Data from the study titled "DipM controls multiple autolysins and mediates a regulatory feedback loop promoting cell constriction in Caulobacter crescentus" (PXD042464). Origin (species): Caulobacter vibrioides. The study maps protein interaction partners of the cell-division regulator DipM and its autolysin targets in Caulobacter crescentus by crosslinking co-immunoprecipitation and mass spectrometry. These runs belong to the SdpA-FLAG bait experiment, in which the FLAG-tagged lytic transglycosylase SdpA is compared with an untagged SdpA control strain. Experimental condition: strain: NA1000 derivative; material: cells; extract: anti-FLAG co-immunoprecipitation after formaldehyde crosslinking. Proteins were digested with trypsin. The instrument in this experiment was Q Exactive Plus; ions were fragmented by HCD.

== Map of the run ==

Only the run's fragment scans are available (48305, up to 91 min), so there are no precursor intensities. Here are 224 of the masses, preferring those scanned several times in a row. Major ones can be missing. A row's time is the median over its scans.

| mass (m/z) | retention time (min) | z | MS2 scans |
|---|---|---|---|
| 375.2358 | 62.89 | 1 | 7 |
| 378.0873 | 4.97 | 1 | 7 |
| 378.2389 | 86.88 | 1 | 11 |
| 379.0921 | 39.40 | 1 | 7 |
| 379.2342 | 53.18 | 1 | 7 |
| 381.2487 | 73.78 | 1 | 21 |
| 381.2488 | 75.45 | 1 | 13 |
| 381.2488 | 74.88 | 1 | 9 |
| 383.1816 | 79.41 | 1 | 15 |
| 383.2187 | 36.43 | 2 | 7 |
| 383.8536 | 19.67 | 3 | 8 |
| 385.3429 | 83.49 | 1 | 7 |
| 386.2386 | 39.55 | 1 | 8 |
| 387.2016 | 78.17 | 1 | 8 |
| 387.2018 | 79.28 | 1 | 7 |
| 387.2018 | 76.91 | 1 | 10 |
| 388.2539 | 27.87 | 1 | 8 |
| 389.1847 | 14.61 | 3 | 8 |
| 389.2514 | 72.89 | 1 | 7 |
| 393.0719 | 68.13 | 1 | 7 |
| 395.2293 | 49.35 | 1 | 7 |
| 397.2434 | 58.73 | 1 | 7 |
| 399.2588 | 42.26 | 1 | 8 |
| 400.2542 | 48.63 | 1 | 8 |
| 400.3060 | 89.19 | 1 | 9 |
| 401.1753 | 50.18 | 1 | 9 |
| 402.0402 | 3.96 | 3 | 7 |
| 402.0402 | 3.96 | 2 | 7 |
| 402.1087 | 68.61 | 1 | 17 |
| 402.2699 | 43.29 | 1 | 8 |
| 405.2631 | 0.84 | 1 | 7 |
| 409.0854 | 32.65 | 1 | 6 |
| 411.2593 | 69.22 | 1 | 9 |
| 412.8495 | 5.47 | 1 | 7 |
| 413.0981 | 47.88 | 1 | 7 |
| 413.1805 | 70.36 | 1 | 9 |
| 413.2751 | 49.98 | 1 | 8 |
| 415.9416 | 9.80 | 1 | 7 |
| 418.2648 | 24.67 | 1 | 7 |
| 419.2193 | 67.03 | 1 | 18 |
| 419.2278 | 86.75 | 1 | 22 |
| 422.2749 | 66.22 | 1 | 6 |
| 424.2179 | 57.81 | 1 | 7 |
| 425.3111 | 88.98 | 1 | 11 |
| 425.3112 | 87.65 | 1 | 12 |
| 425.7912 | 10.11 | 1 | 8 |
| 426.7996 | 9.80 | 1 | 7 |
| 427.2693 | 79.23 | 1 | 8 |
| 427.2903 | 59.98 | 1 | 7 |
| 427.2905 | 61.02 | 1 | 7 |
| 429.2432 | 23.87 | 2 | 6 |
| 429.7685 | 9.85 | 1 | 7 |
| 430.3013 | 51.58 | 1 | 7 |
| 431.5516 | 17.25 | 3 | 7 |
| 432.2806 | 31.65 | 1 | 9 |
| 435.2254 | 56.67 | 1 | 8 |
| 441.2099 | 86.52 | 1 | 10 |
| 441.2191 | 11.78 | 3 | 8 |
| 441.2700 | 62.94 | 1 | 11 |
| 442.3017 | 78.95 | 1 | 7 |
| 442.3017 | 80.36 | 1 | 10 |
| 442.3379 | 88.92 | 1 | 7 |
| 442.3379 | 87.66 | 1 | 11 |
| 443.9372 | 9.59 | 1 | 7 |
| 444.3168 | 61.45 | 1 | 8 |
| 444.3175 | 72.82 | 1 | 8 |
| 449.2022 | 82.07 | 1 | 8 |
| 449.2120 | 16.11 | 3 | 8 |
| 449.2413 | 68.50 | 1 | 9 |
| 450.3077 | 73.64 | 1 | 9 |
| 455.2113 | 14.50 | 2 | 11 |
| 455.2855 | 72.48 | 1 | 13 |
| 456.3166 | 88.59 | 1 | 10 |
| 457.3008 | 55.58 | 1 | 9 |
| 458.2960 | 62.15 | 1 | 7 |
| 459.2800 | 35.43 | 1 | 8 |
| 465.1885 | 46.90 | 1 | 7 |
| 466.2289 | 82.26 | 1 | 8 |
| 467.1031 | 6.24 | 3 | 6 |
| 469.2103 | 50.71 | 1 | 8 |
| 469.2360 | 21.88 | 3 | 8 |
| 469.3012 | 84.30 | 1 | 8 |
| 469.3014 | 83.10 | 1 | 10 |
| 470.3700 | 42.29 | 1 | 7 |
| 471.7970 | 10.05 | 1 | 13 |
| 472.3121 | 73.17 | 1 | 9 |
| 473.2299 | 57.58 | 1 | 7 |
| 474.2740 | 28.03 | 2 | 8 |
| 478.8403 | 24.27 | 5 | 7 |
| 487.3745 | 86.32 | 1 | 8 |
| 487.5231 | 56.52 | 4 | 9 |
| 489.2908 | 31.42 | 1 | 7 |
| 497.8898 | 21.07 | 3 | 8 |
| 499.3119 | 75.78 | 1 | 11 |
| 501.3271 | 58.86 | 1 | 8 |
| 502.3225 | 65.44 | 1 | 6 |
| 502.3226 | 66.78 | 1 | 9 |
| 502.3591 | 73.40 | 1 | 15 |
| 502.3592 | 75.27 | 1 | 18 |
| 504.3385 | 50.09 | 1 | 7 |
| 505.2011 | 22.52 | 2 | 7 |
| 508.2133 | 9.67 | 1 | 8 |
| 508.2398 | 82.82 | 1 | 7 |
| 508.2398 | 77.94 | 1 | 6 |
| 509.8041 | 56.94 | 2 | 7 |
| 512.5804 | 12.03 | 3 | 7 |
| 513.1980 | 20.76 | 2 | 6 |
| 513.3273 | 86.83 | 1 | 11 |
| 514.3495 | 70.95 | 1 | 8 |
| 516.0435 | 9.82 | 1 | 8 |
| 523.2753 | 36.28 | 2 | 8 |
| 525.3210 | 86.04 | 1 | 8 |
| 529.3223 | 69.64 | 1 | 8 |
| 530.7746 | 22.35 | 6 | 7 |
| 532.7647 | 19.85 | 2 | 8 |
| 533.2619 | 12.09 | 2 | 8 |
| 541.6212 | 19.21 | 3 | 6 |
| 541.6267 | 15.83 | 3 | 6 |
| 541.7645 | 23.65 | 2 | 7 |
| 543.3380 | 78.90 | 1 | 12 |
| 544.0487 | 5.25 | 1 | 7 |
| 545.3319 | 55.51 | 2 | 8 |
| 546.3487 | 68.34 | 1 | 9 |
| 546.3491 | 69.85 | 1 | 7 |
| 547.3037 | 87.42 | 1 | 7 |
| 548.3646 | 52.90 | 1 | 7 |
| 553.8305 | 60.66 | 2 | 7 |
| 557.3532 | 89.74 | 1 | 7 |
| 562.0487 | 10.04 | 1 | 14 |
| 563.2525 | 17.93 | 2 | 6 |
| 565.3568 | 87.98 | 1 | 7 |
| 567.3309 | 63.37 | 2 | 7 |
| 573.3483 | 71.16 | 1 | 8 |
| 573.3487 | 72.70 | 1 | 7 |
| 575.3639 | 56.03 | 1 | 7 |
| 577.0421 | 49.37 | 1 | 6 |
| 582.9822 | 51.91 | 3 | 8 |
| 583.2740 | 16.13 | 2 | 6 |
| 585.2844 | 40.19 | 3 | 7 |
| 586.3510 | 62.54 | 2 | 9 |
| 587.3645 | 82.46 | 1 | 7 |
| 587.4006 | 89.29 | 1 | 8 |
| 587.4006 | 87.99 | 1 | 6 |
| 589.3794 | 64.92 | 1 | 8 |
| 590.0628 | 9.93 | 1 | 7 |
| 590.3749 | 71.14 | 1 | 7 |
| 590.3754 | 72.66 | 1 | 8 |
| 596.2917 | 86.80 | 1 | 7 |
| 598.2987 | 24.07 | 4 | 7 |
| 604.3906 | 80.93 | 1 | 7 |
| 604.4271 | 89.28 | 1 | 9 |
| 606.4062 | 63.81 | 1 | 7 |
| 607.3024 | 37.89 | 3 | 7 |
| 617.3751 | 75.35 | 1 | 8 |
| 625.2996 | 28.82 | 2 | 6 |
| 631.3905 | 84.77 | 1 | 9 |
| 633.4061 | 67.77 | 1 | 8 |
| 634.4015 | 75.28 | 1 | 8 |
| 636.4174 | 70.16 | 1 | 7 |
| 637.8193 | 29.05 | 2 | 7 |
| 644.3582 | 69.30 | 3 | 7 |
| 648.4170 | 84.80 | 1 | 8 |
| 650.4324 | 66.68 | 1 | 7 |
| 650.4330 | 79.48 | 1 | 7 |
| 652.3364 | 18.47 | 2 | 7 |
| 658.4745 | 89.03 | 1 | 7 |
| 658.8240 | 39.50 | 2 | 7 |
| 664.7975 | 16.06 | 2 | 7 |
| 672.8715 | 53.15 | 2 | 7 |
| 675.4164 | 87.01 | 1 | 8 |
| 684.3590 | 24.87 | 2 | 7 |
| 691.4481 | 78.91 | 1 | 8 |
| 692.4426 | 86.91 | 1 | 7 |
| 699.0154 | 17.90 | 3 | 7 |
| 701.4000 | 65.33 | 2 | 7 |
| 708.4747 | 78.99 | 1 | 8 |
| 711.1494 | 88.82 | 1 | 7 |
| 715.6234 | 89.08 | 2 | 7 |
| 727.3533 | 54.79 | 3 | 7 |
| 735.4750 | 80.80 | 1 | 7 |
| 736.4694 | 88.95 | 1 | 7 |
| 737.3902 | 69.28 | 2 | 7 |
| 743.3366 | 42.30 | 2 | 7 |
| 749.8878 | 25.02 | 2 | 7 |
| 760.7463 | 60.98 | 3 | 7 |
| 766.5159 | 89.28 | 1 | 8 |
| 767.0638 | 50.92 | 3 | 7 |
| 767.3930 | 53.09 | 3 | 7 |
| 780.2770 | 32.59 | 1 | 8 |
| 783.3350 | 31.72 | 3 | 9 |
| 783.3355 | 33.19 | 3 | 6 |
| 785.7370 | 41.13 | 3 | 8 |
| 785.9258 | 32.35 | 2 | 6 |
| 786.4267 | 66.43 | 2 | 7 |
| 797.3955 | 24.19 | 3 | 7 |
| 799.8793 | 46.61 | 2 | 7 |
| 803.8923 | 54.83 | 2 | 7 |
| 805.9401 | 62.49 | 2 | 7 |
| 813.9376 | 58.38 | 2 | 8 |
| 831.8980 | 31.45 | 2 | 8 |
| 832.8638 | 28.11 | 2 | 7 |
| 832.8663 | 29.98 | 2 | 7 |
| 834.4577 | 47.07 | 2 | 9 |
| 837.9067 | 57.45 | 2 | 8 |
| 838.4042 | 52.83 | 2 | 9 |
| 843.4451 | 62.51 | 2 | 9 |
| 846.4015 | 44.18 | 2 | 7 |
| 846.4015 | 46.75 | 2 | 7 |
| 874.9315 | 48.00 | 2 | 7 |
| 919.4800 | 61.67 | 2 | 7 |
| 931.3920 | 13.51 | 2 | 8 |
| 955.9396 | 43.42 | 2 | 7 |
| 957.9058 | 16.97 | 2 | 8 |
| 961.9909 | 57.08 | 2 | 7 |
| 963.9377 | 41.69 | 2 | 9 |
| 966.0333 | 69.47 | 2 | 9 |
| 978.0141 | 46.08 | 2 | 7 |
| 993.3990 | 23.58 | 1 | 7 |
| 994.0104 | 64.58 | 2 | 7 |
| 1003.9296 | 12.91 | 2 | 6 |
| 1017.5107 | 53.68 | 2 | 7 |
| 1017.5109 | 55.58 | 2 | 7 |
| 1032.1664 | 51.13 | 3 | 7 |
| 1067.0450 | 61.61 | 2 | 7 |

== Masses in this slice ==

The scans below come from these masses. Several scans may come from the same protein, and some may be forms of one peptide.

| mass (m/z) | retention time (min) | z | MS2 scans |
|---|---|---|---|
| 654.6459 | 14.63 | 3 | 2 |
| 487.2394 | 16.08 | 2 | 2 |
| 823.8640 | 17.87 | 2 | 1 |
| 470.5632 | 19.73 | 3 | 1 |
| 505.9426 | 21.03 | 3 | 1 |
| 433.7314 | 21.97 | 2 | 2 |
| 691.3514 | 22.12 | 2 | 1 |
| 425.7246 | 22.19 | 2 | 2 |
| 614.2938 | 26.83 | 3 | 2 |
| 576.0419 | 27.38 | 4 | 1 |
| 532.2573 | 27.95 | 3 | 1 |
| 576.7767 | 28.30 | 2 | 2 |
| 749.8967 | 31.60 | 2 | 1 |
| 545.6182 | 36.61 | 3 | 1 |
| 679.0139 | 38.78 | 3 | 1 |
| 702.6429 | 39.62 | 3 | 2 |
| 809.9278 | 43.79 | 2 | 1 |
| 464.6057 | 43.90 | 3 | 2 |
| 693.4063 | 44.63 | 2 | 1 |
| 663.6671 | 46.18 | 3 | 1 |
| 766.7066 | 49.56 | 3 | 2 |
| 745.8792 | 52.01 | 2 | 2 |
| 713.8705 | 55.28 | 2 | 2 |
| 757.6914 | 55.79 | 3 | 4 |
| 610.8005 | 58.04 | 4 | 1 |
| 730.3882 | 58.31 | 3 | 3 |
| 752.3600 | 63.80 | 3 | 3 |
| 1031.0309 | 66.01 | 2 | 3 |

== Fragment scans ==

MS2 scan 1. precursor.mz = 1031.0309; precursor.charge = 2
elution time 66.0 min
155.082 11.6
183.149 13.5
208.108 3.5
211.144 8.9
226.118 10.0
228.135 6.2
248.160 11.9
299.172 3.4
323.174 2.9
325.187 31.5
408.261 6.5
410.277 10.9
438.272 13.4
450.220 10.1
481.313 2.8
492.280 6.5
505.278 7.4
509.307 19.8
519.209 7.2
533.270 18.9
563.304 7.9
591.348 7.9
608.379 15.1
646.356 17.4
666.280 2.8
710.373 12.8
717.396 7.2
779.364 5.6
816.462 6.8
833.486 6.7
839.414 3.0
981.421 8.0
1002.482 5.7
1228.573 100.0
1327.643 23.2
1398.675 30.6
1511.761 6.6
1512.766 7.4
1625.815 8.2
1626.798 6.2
Peak identities:
y2 248.160
y4 450.220
y5 563.304
y6 710.373
y7 839.414
y8 1002.482
y10 1228.573
y11 1327.643
y12 1398.675
y13 1511.761
y14 1625.815
b2 155.082
b3 226.118
b4 323.174
b9 833.486
b3-H2O 208.108
b6-NH3 533.270
b7-NH3 646.356
b8-NH3 717.396
b9-NH3 816.462
int PL-CO 183.149
int PL 211.144
int LN 228.135
int NLA 299.172
int PLN 325.187
int PLNL 438.272
int PLNLA 509.307
int PEYE 519.209
int PLNLAV 608.379
int PEYEF 666.280
int PEYEFL 779.364
y13 isotope 1512.766
Peptide: GPAPLNLAVPEYEFLSDTK (99%)
Source protein: Ubiquinol-cytochrome c reductase iron-sulfur subunit (CCNA_00505, A0A0H3C5K1)

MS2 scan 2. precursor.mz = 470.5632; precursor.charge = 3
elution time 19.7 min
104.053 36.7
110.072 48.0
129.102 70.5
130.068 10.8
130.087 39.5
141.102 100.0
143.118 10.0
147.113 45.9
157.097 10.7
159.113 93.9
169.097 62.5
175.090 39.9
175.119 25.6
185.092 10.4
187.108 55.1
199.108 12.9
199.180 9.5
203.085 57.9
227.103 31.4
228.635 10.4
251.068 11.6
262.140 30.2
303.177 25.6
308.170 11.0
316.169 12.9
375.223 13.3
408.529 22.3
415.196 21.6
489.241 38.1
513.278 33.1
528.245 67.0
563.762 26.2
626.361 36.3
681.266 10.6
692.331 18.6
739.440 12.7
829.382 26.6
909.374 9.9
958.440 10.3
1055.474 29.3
Peak identities:
y1 147.113
y2 262.140
y3 375.223
y6 692.331
y7 829.382
y7^2 415.196
y8 958.440
y9 1055.474
y9^2 528.245
y10^2 563.762
y11^3 408.529
b2 187.108
y1-H2O 129.102
y1-NH3 130.087
b2-H2O 169.097
a2 159.113
int SP-CO 157.097
int MA-CO 175.090
int SP 185.092
int PE-CO 199.108
int MA 203.085
int PE 227.103
int PEHMAD 681.266
immonium M 104.053
immonium H 110.072
Peptide: VSPAPEHMADIDK (99%)
Source protein: UDP-2,3-diacylglucosamine pyrophosphatase LpxI (lpxI, Q9A716)

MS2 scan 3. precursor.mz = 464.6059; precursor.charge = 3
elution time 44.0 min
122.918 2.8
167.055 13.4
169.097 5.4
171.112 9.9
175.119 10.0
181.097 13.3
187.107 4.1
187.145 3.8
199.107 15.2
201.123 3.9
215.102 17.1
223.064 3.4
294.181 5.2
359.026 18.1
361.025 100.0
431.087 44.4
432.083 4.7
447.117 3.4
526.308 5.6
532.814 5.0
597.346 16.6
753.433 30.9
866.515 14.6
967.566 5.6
Peak identities:
y1 175.119
y4 526.308
y5 597.346
y7 753.433
y9 967.566
y10^2 532.814
b2 215.102
a2 187.107
Peptide: VDLPTIGVATIHR (99%)
Source protein: UDP-2,3-diacylglucosamine pyrophosphatase LpxI (lpxI, Q9A716)

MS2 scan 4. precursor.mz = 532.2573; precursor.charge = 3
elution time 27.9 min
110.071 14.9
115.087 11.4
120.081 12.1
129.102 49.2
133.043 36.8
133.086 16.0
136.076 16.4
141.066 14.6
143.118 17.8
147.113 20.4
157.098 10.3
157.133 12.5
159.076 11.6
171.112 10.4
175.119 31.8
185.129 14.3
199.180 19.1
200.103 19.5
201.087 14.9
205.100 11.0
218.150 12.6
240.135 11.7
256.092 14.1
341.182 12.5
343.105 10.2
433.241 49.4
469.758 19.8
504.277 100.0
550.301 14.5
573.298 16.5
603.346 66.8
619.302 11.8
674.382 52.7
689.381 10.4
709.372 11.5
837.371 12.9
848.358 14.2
Peak identities:
y1 147.113
y2 218.150
y5 433.241
y6 504.277
y7 603.346
y8 674.382
b2 159.076
y1-H2O 129.102
b2-H2O 141.066
b3-H2O 240.135
b4-H2O 341.182
int AV-CO 143.118
int AV 171.112
int GAA 200.103
int AE 201.087
immonium C(cam) 133.043
Peptide: ASVTMAEC(cam)AAVASGAAK (90%)
Source protein: NADH-quinone oxidoreductase (nuoG, A0A0H3C8S6)

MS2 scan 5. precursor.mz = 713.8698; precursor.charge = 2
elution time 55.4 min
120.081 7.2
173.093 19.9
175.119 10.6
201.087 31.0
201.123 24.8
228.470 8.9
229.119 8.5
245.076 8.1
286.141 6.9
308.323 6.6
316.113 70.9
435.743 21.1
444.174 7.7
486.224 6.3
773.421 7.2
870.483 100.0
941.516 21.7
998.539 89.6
Peak identities:
y1 175.119
y6 773.421
y7 870.483
y7^2 435.743
y8 941.516
y9 998.539
b2 201.087
b3 316.113
b5 486.224
a2 173.093
int DI-CO 201.123
int DI 229.119
int ED 245.076
int DIG 286.141
Peptide: AEDIGAPWLEAVR (99%)
Source protein: Porphobilinogen deaminase (hemC, B8GXG1)

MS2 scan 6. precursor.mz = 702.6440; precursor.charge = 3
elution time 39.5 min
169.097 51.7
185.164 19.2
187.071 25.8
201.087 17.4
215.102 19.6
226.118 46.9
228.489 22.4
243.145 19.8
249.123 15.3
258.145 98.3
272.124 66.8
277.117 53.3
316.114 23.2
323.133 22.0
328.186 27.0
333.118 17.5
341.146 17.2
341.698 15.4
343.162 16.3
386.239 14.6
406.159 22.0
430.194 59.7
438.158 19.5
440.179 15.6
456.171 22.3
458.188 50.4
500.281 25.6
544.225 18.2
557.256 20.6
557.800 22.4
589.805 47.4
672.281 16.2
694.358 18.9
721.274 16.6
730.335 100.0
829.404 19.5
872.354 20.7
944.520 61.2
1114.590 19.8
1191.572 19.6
Peak identities:
y3 258.145
y4 386.239
y5 500.281
y7 730.335
y8 829.404
b2 187.071
b5 458.188
b6 557.256
b7 672.281
b9 872.354
b5-H2O 440.179
a5 430.194
int DGV 272.124
int DAE 316.114
int EFE 406.159
Peptide: ADDGVVDAEFEEVDDNKPAA (99%)
Source protein: Chaperone protein DnaK (dnaK, P20442)

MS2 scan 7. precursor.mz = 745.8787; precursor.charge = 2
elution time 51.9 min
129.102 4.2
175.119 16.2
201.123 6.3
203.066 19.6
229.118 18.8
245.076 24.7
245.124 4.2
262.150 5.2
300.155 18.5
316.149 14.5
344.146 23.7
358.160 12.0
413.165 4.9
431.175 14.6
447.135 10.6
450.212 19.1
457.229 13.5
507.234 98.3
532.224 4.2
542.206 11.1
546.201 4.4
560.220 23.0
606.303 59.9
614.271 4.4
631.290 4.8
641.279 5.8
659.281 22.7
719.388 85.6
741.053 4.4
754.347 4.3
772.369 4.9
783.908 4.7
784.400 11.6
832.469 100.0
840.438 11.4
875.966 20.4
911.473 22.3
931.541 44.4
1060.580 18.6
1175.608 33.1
Peak identities:
y1 175.119
y2 262.150
y4 450.212
y5 507.234
y6 606.303
y7 719.388
y8 832.469
y9 931.541
y10 1060.580
y11 1175.608
b2 203.066
b3 316.149
b4 431.175
b5 560.220
b6 659.281
b7 772.369
y2-NH3 245.124
b4-H2O 413.165
b5-H2O 542.206
b6-H2O 641.279
a5 532.224
a6 631.290
int DI-CO 201.123
int DI 229.118
int DE 245.076
int DID 344.146
int IDE 358.160
int IDEV 457.229
Peptide: SDIDEVILVGGMSR (99%)
Source protein: Chaperone protein DnaK (dnaK, P20442)

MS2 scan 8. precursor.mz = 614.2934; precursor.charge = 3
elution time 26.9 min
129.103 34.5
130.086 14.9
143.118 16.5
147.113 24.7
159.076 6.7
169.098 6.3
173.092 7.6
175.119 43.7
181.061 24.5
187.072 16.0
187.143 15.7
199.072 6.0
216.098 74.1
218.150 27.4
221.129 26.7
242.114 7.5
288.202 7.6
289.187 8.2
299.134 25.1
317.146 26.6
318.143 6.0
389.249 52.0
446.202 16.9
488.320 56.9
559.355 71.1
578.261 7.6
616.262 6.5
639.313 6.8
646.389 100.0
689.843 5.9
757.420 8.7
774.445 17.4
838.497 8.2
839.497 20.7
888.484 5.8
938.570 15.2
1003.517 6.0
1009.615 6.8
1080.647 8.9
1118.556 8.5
Peak identities:
y1 175.119
y2 288.202
y3 389.249
y4 488.320
y5 559.355
y6 646.389
y7 774.445
y8 888.484
y9 1003.517
b2 216.098
b3 317.146
y7-NH3 757.420
b2-NH3 199.072
b3-H2O 299.134
b4-H2O 446.202
int SA 159.076
int TA 173.092
int AD 187.072
Peptide: SQTFSTADDNQSAVTIR (99%)
Source protein: Chaperone protein DnaK (dnaK, P20442)

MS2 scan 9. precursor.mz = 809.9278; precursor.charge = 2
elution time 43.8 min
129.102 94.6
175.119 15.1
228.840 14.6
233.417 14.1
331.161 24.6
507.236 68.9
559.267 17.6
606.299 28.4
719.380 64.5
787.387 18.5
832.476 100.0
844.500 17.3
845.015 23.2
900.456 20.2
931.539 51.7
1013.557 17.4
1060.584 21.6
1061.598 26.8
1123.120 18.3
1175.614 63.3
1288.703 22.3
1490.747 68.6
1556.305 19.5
Compared with scan 7, this peptide measures about 128.10 Da heavier. The peaks in common include scan 7's y1, y5, y6, y7, y8, y9, y10 and y11. Shifted by that mass: scan 7's b2 to 331.161 (b3 here), b4 to 559.267 (b5 here), b6 to 787.387 (b7 here), b7 to 900.456 (b8 here).
Peak identities:
y1 175.119
y5 507.236
y6 606.299
y7 719.380
y8 832.476
y9 931.539
y10 1060.584
y11 1175.614
y12 1288.703
y14 1490.747
b3 331.161
b5 559.267
b7 787.387
b8 900.456
b9 1013.557
Peptide: KSDIDEVILVGGMSR (99%)
Source protein: Chaperone protein DnaK (dnaK, P20442)

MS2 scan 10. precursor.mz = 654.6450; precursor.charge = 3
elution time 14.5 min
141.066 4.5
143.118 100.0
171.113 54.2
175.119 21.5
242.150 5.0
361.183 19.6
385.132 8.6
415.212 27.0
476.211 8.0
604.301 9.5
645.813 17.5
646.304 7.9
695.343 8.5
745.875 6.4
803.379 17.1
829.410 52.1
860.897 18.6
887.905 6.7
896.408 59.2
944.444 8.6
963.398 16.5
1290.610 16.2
Peak identities:
y1 175.119
y3 361.183
y4 476.211
y5 604.301
y7 829.410
y7^2 415.212
y8 944.444
y11 1290.610
y11^2 645.813
y12^2 695.343
y13^2 745.875
y14^2 803.379
y15^2 860.897
y16^2 896.408
b2 171.113
b3 242.150
y16-NH3^2 887.905
a2 143.118
Peptide: AVADDTVSMKDPQKDADR (99%)
Source protein: Ubiquinol-cytochrome c reductase iron-sulfur subunit (CCNA_00505, A0A0H3C5K1)

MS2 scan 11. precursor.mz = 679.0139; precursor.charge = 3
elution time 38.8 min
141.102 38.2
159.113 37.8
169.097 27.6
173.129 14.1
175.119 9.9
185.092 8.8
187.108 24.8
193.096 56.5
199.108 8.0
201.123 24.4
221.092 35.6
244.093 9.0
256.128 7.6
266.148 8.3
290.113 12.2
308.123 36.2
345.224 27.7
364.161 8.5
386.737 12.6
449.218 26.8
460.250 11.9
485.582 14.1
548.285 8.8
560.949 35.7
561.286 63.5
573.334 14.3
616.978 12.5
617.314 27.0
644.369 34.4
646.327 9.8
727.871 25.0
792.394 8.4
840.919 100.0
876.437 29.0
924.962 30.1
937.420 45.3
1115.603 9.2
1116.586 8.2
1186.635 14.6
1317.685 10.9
Against scan 2, this peptide measures about 625.35 Da heavier. Shared peaks include scan 2's b2. Moved by the same mass, divided by the ion's charge: that scan's y6 to 1317.685 (y12 here), y7^2 to 727.871 (y13^2 here), y9^2 to 840.919 (y15^2 here), y10^2 to 876.437 (y16^2 here), y11^3 to 616.978 (y17^3 here).
Peak identities:
y1 175.119
y3 345.224
y4 460.250
y5 573.334
y6 644.369
y7^2 386.737
y10 1115.603
y11 1186.635
y12 1317.685
y13^2 727.871
y14^2 792.394
y15^2 840.919
y16^2 876.437
y17^2 924.962
y17^3 616.978
b2 187.108
b2-H2O 169.097
b3-H2O 266.148
a2 159.113
int SP 185.092
int SPA 256.128
int PEH 364.161
y17^3 isotope 617.314
Peptide: VSPAPEHMADIDKALDVAR (99%)
Source protein: UDP-2,3-diacylglucosamine pyrophosphatase LpxI (lpxI, Q9A716)

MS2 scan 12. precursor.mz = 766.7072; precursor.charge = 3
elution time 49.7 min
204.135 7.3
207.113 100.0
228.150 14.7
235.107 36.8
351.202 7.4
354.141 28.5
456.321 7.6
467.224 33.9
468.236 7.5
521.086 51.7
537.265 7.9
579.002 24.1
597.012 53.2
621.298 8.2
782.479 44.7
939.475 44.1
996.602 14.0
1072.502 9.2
Peak identities:
y2 204.135
y3 351.202
y5 537.265
y18^2 939.475
b2 235.107
a2 207.113
Peptide: SFADPSLDRYPGADVGIGEFGK (60%); alternatively another sequence or form (40%)
Source protein: UDP-2,3-diacylglucosamine pyrophosphatase LpxI (lpxI, Q9A716), if the peptide is right

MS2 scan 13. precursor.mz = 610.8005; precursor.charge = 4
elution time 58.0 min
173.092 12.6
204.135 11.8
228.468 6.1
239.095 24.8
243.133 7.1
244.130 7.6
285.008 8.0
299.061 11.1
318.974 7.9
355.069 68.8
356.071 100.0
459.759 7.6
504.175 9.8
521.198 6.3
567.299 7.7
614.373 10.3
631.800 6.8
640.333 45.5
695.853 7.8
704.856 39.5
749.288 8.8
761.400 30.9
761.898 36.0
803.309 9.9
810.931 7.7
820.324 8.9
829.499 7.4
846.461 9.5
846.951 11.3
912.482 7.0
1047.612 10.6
Peak identities:
y2 204.135
y8^2 459.759
y11^2 640.333
y12^2 704.856
y13^2 761.400
y14^2 810.931
y15^2 846.461
b5 521.198
b7 749.288
b8 820.324
y12-H2O^2 695.853
b5-NH3 504.175
b8-NH3 803.309
y13^2 isotope 761.898
Peptide: YGDNAPMAVIEFVDRDVSEKGK (90%)
Source protein: Large ribosomal subunit protein bL17 (rplQ, B8H4G0)

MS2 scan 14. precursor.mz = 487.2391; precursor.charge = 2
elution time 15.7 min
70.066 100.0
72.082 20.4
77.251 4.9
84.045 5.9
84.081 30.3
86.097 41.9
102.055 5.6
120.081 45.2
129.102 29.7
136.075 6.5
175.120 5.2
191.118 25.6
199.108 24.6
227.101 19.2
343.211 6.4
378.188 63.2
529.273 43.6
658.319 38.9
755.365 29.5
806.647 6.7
Peak identities:
y1 175.120
y3 343.211
y5 529.273
y6 658.319
y7 755.365
y7^2 378.188
a2 191.118
int PE-CO 199.108
int PE 227.101
immonium P 70.066
immonium E-H2O 84.045
immonium E 102.055
immonium F 120.081
Peptide: FAPEGEAPR (99%)
Source protein: DUF2239 domain-containing protein (CCNA_02103, A0A0H3C9I6)

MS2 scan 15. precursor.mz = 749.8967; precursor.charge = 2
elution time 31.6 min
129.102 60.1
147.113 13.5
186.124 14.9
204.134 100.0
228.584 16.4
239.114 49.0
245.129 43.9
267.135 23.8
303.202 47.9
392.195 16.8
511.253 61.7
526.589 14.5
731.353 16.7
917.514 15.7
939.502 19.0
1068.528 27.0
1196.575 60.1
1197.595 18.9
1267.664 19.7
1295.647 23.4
Peak identities:
y1 147.113
y2 204.134
y3 303.202
b9 939.502
b10 1068.528
b11 1196.575
b12 1295.647
y1-H2O 129.102
y2-H2O 186.124
a12 1267.664
Peptide: (pyro)-QAISSVRDVEQVGK (90%)
Source protein: Large ribosomal subunit protein bL17 (rplQ, B8H4G0)

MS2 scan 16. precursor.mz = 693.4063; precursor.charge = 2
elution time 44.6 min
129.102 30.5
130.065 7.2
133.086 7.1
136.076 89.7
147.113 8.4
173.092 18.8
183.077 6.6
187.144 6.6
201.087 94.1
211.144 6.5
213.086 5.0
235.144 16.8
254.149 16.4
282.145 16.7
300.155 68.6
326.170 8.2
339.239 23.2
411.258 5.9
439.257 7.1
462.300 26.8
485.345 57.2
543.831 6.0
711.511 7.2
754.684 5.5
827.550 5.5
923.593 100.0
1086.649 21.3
Peak identities:
y1 147.113
y4 485.345
y6 711.511
y8 923.593
y8^2 462.300
y9 1086.649
y9^2 543.831
b2 201.087
b3 300.155
y1-H2O 129.102
b2-H2O 183.077
b3-H2O 282.145
a2 173.092
int LP 211.144
int PD 213.086
int PDL 326.170
int PLK 339.239
int PDLL 439.257
immonium Y 136.076
Peptide: EAVYPDLLPLKK (99%)
Source protein: Delta 3,5-delta2,4-dienoyl-CoA isomerase (CCNA_00358, A0A0H3C541)

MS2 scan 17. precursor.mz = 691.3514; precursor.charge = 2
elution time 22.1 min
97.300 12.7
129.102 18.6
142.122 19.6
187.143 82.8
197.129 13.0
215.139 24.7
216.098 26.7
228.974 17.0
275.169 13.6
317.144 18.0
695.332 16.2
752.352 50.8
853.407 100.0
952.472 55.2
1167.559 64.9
Peak identities:
y2 275.169
y6 695.332
y7 752.352
y8 853.407
y9 952.472
y12 1167.559
b2 215.139
y1-H2O 129.102
b2-H2O 197.129
a2 187.143
int SGA 216.098
int TSGA 317.144
Peptide: ITSGAVTGGFSEQK (90%)
Source protein: DUF4136 domain-containing protein (CCNA_00124, A0A0H3C597)

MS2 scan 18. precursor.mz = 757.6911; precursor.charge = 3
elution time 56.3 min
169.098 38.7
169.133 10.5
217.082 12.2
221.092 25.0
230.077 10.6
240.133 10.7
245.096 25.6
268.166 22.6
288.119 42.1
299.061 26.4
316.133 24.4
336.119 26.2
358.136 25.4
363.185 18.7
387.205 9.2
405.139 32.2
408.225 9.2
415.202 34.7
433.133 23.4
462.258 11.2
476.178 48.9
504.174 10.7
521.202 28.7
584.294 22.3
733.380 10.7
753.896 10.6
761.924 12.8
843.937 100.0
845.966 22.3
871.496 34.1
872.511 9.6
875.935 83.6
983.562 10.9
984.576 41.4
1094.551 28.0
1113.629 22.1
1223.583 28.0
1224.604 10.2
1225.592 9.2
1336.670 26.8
Peak identities:
y3 363.185
y4 462.258
y6 733.380
y9 1094.551
y10 1223.583
y11 1336.670
y13^2 753.896
y15^2 875.935
b2 221.092
b3 336.119
b5 521.202
y15-CH4SO^2 843.937
b4-NH3 433.133
b5-NH3 504.174
int APM(ox) 316.133
int GDNA 358.136
int PM(ox)AV 415.202
Peptide: YGDNAPM(ox)AVIEFVDRDVSEK (99%)
Source protein: Large ribosomal subunit protein bL17 (rplQ, B8H4G0)

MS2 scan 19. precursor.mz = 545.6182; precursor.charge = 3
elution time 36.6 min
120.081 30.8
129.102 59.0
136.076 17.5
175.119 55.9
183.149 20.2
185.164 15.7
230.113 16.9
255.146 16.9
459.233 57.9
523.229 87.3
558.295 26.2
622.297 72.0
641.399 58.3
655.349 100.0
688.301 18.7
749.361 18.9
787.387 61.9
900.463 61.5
Relative to scan 9, the neutral mass is about 15.99 Da heavier. Recurring here: that scan's b7, b8 and y1. Moved by the same mass: scan 9's y5 to 523.229, y6 to 622.297.
Peak identities:
y1 175.119
y5 523.229
y6 622.297
b7 787.387
b8 900.463
y5-CH4SO 459.233
y6-CH4SO 558.295
Peptide: KSDIDEVILVGGM(ox)SR (90%)
Source protein: Chaperone protein DnaK (dnaK, P20442)

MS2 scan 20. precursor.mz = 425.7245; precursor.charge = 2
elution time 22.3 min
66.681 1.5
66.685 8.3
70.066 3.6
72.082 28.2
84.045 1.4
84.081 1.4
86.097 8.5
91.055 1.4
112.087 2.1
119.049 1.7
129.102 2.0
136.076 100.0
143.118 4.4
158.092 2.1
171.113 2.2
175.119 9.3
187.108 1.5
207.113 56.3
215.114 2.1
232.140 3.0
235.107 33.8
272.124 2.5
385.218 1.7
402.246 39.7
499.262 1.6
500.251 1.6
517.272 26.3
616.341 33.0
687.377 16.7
Peak identities:
y1 175.119
y2 232.140
y4 402.246
y5 517.272
y6 616.341
y7 687.377
b2 235.107
y1-NH3 158.092
y2-NH3 215.114
y4-NH3 385.218
y5-H2O 499.262
a2 207.113
int AV-CO 143.118
int AV 171.113
int VDG 272.124
immonium V 72.082
immonium L/I 86.097
immonium R-NH3 112.087
immonium Y 136.076
Peptide: YAVDGLGR (99%)
Source protein: NADH-quinone oxidoreductase (nuoG, A0A0H3C8S6)

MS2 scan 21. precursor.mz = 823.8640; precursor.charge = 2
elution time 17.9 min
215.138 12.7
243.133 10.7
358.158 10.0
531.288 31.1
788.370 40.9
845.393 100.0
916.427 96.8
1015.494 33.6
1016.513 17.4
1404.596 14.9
Peak identities:
y5 531.288
y7 788.370
y8 845.393
y9 916.427
y10 1015.494
y14 1404.596
b2 243.133
b3 358.158
a2 215.138
Peptide: IEDGGC(cam)VAGPC(cam)PTSAR (90%)
Source protein: Rieske (2Fe-2S) domain protein (CCNA_00066, A0A0H3C2M9)

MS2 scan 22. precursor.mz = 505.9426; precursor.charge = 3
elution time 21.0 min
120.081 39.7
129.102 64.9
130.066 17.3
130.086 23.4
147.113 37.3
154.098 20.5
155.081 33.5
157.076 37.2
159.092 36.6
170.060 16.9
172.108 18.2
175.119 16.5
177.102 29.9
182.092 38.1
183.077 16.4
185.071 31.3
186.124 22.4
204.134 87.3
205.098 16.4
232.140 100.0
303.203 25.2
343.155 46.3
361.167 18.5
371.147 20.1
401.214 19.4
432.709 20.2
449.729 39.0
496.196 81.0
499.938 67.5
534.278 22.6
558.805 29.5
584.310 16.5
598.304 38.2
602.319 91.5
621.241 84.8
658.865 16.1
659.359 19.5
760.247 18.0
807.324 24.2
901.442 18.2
Relative to scan 15, this peptide measures about 17.03 Da heavier. The peaks in common include scan 15's y1, y2 and y3.
Peak identities:
y1 147.113
y2 204.134
y3 303.203
y10^2 558.805
y11^2 602.319
y12^2 658.865
y1-H2O 129.102
y1-NH3 130.086
y2-H2O 186.124
b2-H2O 182.092
b2-NH3 183.077
b10-H2O^2 534.278
b11-H2O^2 598.304
a2 172.108
precursor-H2O^3 499.938
Peptide: QAISSVRDVEQVGK (99%)
Source protein: Large ribosomal subunit protein bL17 (rplQ, B8H4G0)

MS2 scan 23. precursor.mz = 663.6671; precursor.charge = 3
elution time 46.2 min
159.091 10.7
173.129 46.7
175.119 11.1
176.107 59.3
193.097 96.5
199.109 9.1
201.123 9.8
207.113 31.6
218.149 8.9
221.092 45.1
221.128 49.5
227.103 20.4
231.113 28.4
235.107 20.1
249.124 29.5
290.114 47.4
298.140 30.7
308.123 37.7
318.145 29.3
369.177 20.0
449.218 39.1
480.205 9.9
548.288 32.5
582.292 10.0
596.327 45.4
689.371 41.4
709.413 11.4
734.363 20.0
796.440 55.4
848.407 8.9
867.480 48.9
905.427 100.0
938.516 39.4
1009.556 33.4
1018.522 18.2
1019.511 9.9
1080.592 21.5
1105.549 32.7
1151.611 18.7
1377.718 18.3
Peak identities:
y1 175.119
y5 596.327
y6 709.413
y7 796.440
y8 867.480
y9 938.516
y10 1009.556
y11 1080.592
y14 1377.718
y14^2 689.371
b2 249.124
b2-H2O 231.113
b3-H2O 318.145
a2 221.128
int PEA 298.140
int PEAA 369.177
Peptide: FTSFEPEAAAAASLGQVHR (99%)
Source protein: 2-polyprenylphenol 6-hydroxylase accessory protein ubiB (CCNA_03421, A0A0H3CD82)
Likely co-fragmented peptide: GYSLGNWVC(cam)AAK (2+), giving y2 218.149, b2 221.092, b3 308.123, y4 449.218, y5 548.288, y6 734.363, y7 848.407, y8 905.427, y10 1105.549

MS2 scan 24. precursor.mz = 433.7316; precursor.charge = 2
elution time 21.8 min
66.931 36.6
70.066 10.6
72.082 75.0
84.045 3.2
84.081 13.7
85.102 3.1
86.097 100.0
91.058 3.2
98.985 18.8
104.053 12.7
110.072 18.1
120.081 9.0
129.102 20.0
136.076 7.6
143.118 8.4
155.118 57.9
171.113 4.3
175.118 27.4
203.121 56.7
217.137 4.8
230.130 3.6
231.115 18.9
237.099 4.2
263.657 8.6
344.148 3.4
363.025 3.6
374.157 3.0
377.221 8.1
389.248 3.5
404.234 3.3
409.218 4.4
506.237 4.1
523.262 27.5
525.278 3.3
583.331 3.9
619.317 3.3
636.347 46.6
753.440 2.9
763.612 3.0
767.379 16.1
Peak identities:
y1 175.118
y3 409.218
y4 523.262
y5 636.347
y6 767.379
b2 231.115
y4-NH3 506.237
y5-NH3 619.317
a2 203.121
immonium V 72.082
immonium L/I 86.097
immonium M 104.053
immonium Y 136.076
Peptide: VMINYAR (99%)
Source protein: Delta 3,5-delta2,4-dienoyl-CoA isomerase (CCNA_00358, A0A0H3C541)

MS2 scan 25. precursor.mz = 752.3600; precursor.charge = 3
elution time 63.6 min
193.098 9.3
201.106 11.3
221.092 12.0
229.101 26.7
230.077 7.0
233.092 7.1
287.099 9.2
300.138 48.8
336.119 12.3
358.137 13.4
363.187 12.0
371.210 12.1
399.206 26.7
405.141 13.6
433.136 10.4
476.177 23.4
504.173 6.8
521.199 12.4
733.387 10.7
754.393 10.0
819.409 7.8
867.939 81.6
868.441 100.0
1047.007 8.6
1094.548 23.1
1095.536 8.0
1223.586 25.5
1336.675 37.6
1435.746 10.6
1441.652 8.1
Against scan 18, this peptide measures about 15.99 Da lighter. The peaks in common include scan 18's b2, b3, b5, y3, y6, y9, y10 and y11. Shifted by that mass, divided by the ion's charge: scan 18's y15^2 to 867.939.
Peak identities:
y3 363.187
y6 733.387
y9 1094.548
y10 1223.586
y11 1336.675
y12 1435.746
y14^2 819.409
y15^2 867.939
b2 221.092
b3 336.119
b5 521.199
b4-NH3 433.136
b5-NH3 504.173
a2 193.098
int PM-CO 201.106
int PM 229.101
int DN 230.077
int GDN 287.099
int APM 300.138
int GDNA 358.137
int PMAV 399.206
y15^2 isotope 868.441
Peptide: YGDNAPMAVIEFVDRDVSEK (99%)
Source protein: Large ribosomal subunit protein bL17 (rplQ, B8H4G0)

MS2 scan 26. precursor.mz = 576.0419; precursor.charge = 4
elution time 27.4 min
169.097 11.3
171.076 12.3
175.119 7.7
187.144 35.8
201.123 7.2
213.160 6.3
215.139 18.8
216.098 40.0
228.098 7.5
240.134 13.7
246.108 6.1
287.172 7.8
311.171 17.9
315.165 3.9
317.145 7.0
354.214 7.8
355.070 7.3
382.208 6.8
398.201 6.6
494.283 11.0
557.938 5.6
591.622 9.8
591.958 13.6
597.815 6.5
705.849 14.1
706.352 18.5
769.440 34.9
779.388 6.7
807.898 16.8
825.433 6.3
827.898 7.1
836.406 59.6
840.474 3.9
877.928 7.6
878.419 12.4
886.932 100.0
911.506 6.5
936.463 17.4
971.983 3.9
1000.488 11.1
Peak identities:
y1 175.119
y3 494.283
y9^2 597.815
y11^2 705.849
y12^2 779.388
y13^2 807.898
y14^2 836.406
y14^3 557.938
y15^2 886.932
y15^3 591.622
y16^2 936.463
y17^2 971.983
y18^2 1000.488
b2 215.139
y14-NH3^2 827.898
y15-H2O^2 877.928
y15-NH3^2 878.419
a2 187.144
int VT 201.123
int SGA 216.098
int TSG-H2O 228.098
int TSG 246.108
int SGAV 315.165
int TSGA 317.145
y15^3 isotope 591.958
y11^2 isotope 706.352
Peptide: ITSGAVTGGFSEQKLESDRYR (99%)
Source protein: DUF4136 domain-containing protein (CCNA_00124, A0A0H3C597)

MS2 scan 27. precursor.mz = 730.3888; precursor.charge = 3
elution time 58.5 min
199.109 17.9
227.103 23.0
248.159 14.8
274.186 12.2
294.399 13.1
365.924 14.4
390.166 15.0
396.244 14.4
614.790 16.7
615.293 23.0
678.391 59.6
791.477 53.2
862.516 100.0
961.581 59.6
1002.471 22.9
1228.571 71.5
Compared with scan 1, the neutral mass is about 128.10 Da heavier. The peaks in common include scan 1's y2, y8 and y10. Shifted by that mass: scan 1's b9 to 961.581 (b10 here).
Peak identities:
y2 248.159
y8 1002.471
y10 1228.571
y10^2 614.790
b7 678.391
b8 791.477
b8^2 396.244
b9 862.516
b10 961.581
int PE-CO 199.109
int PE 227.103
int PEY 390.166
y10^2 isotope 615.293
Peptide: KGPAPLNLAVPEYEFLSDTK (90%)
Source protein: Ubiquinol-cytochrome c reductase iron-sulfur subunit (CCNA_00505, A0A0H3C5K1)

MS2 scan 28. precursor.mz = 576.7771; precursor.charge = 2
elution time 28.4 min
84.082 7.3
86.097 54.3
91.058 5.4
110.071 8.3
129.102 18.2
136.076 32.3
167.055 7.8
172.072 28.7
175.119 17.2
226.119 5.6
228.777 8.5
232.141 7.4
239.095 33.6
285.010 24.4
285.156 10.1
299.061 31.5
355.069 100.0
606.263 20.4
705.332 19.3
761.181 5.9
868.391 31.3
Peak identities:
y1 175.119
y2 232.141
y5 606.263
y6 705.332
y7 868.391
b2 172.072
b3 285.156
immonium L/I 86.097
immonium Y 136.076
Peptide: NGLYVNMEGR (99%)
Source protein: NADH-quinone oxidoreductase (nuoG, A0A0H3C8S6)

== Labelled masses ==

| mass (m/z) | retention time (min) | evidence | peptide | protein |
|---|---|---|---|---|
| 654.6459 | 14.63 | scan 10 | AVADDTVSMKDPQKDADR | Ubiquinol-cytochrome c reductase iron-sulfur subunit (A0A0H3C5K1) |
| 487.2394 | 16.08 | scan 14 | FAPEGEAPR | DUF2239 domain-containing protein (A0A0H3C9I6) |
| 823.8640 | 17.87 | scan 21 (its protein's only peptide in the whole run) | IEDGGC(cam)VAGPC(cam)PTSAR | Rieske (2Fe-2S) domain protein (A0A0H3C2M9) (rests on one peptide) |
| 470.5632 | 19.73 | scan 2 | VSPAPEHMADIDK | lpxI |
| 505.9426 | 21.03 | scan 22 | QAISSVRDVEQVGK | rplQ |
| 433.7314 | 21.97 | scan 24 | VMINYAR | Delta 3,5-delta2,4-dienoyl-CoA isomerase (A0A0H3C541) |
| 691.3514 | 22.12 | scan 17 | ITSGAVTGGFSEQK | DUF4136 domain-containing protein (A0A0H3C597) |
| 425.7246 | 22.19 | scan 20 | YAVDGLGR | nuoG |
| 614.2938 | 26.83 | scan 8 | SQTFSTADDNQSAVTIR | dnaK |
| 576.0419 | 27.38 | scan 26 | ITSGAVTGGFSEQKLESDRYR | DUF4136 domain-containing protein (A0A0H3C597) |
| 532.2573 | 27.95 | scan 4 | ASVTMAEC(cam)AAVASGAAK | nuoG |
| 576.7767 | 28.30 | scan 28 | NGLYVNMEGR | nuoG |
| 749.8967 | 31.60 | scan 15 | (pyro)-QAISSVRDVEQVGK | rplQ |
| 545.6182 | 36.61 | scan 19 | KSDIDEVILVGGM(ox)SR | dnaK |
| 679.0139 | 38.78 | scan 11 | VSPAPEHMADIDKALDVAR | lpxI |
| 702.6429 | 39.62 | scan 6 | ADDGVVDAEFEEVDDNKPAA | dnaK |
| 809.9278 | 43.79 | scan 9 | KSDIDEVILVGGMSR | dnaK |
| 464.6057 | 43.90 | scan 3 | VDLPTIGVATIHR | lpxI |
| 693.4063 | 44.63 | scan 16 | EAVYPDLLPLKK | Delta 3,5-delta2,4-dienoyl-CoA isomerase (A0A0H3C541) |
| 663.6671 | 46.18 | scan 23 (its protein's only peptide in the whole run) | FTSFEPEAAAAASLGQVHR | 2-polyprenylphenol 6-hydroxylase accessory protein ubiB (A0A0H3CD82) (rests on one peptide) |
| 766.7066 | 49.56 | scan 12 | SFADPSLDRYPGADVGIGEFGK (uncertain) | lpxI, if the peptide is right |
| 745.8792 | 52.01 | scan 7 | SDIDEVILVGGMSR | dnaK |
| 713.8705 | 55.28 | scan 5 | AEDIGAPWLEAVR | hemC |
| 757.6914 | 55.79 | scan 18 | YGDNAPM(ox)AVIEFVDRDVSEK | rplQ |
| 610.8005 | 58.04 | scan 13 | YGDNAPMAVIEFVDRDVSEKGK | rplQ |
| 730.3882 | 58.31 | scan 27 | KGPAPLNLAVPEYEFLSDTK | Ubiquinol-cytochrome c reductase iron-sulfur subunit (A0A0H3C5K1) |
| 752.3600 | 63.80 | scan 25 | YGDNAPMAVIEFVDRDVSEK | rplQ |
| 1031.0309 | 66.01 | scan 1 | GPAPLNLAVPEYEFLSDTK | Ubiquinol-cytochrome c reductase iron-sulfur subunit (A0A0H3C5K1) |

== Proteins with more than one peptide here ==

- Scans 1, 10 and 27: 3 peptides of Ubiquinol-cytochrome c reductase iron-sulfur subunit (CCNA_00505, A0A0H3C5K1). These scans cover residues 94-111 and 160-179 of its 183 residues.
- Scans 2, 3 and 11: 3 peptides of UDP-2,3-diacylglucosamine pyrophosphatase LpxI (lpxI, Q9A716). These scans cover residues 142-160 and 224-236 of its 280 residues. Scan 12 may belong here too.
- Scans 4, 20 and 28: 3 peptides of NADH-quinone oxidoreductase (nuoG, A0A0H3C8S6). These scans cover residues 263-270, 560-569 and 666-682 of its 686 residues.
- Scans 6, 7, 8, 9 and 19: 4 peptides of Chaperone protein DnaK (dnaK, P20442). These scans cover residues 326-340, 418-434 and 612-631 of its 631 residues.
- Scans 13, 15, 18, 22 and 25: 3 peptides of Large ribosomal subunit protein bL17 (rplQ, B8H4G0). These scans cover residues 65-78 and 104-125 of its 137 residues.
- Scans 16 and 24: 2 peptides of Delta 3,5-delta2,4-dienoyl-CoA isomerase (CCNA_00358, A0A0H3C541). These scans cover residues 231-237 and 273-284 of its 286 residues.
- Scans 17 and 26: 2 peptides of DUF4136 domain-containing protein (CCNA_00124, A0A0H3C597). These scans cover residues 31-51 of its 195 residues.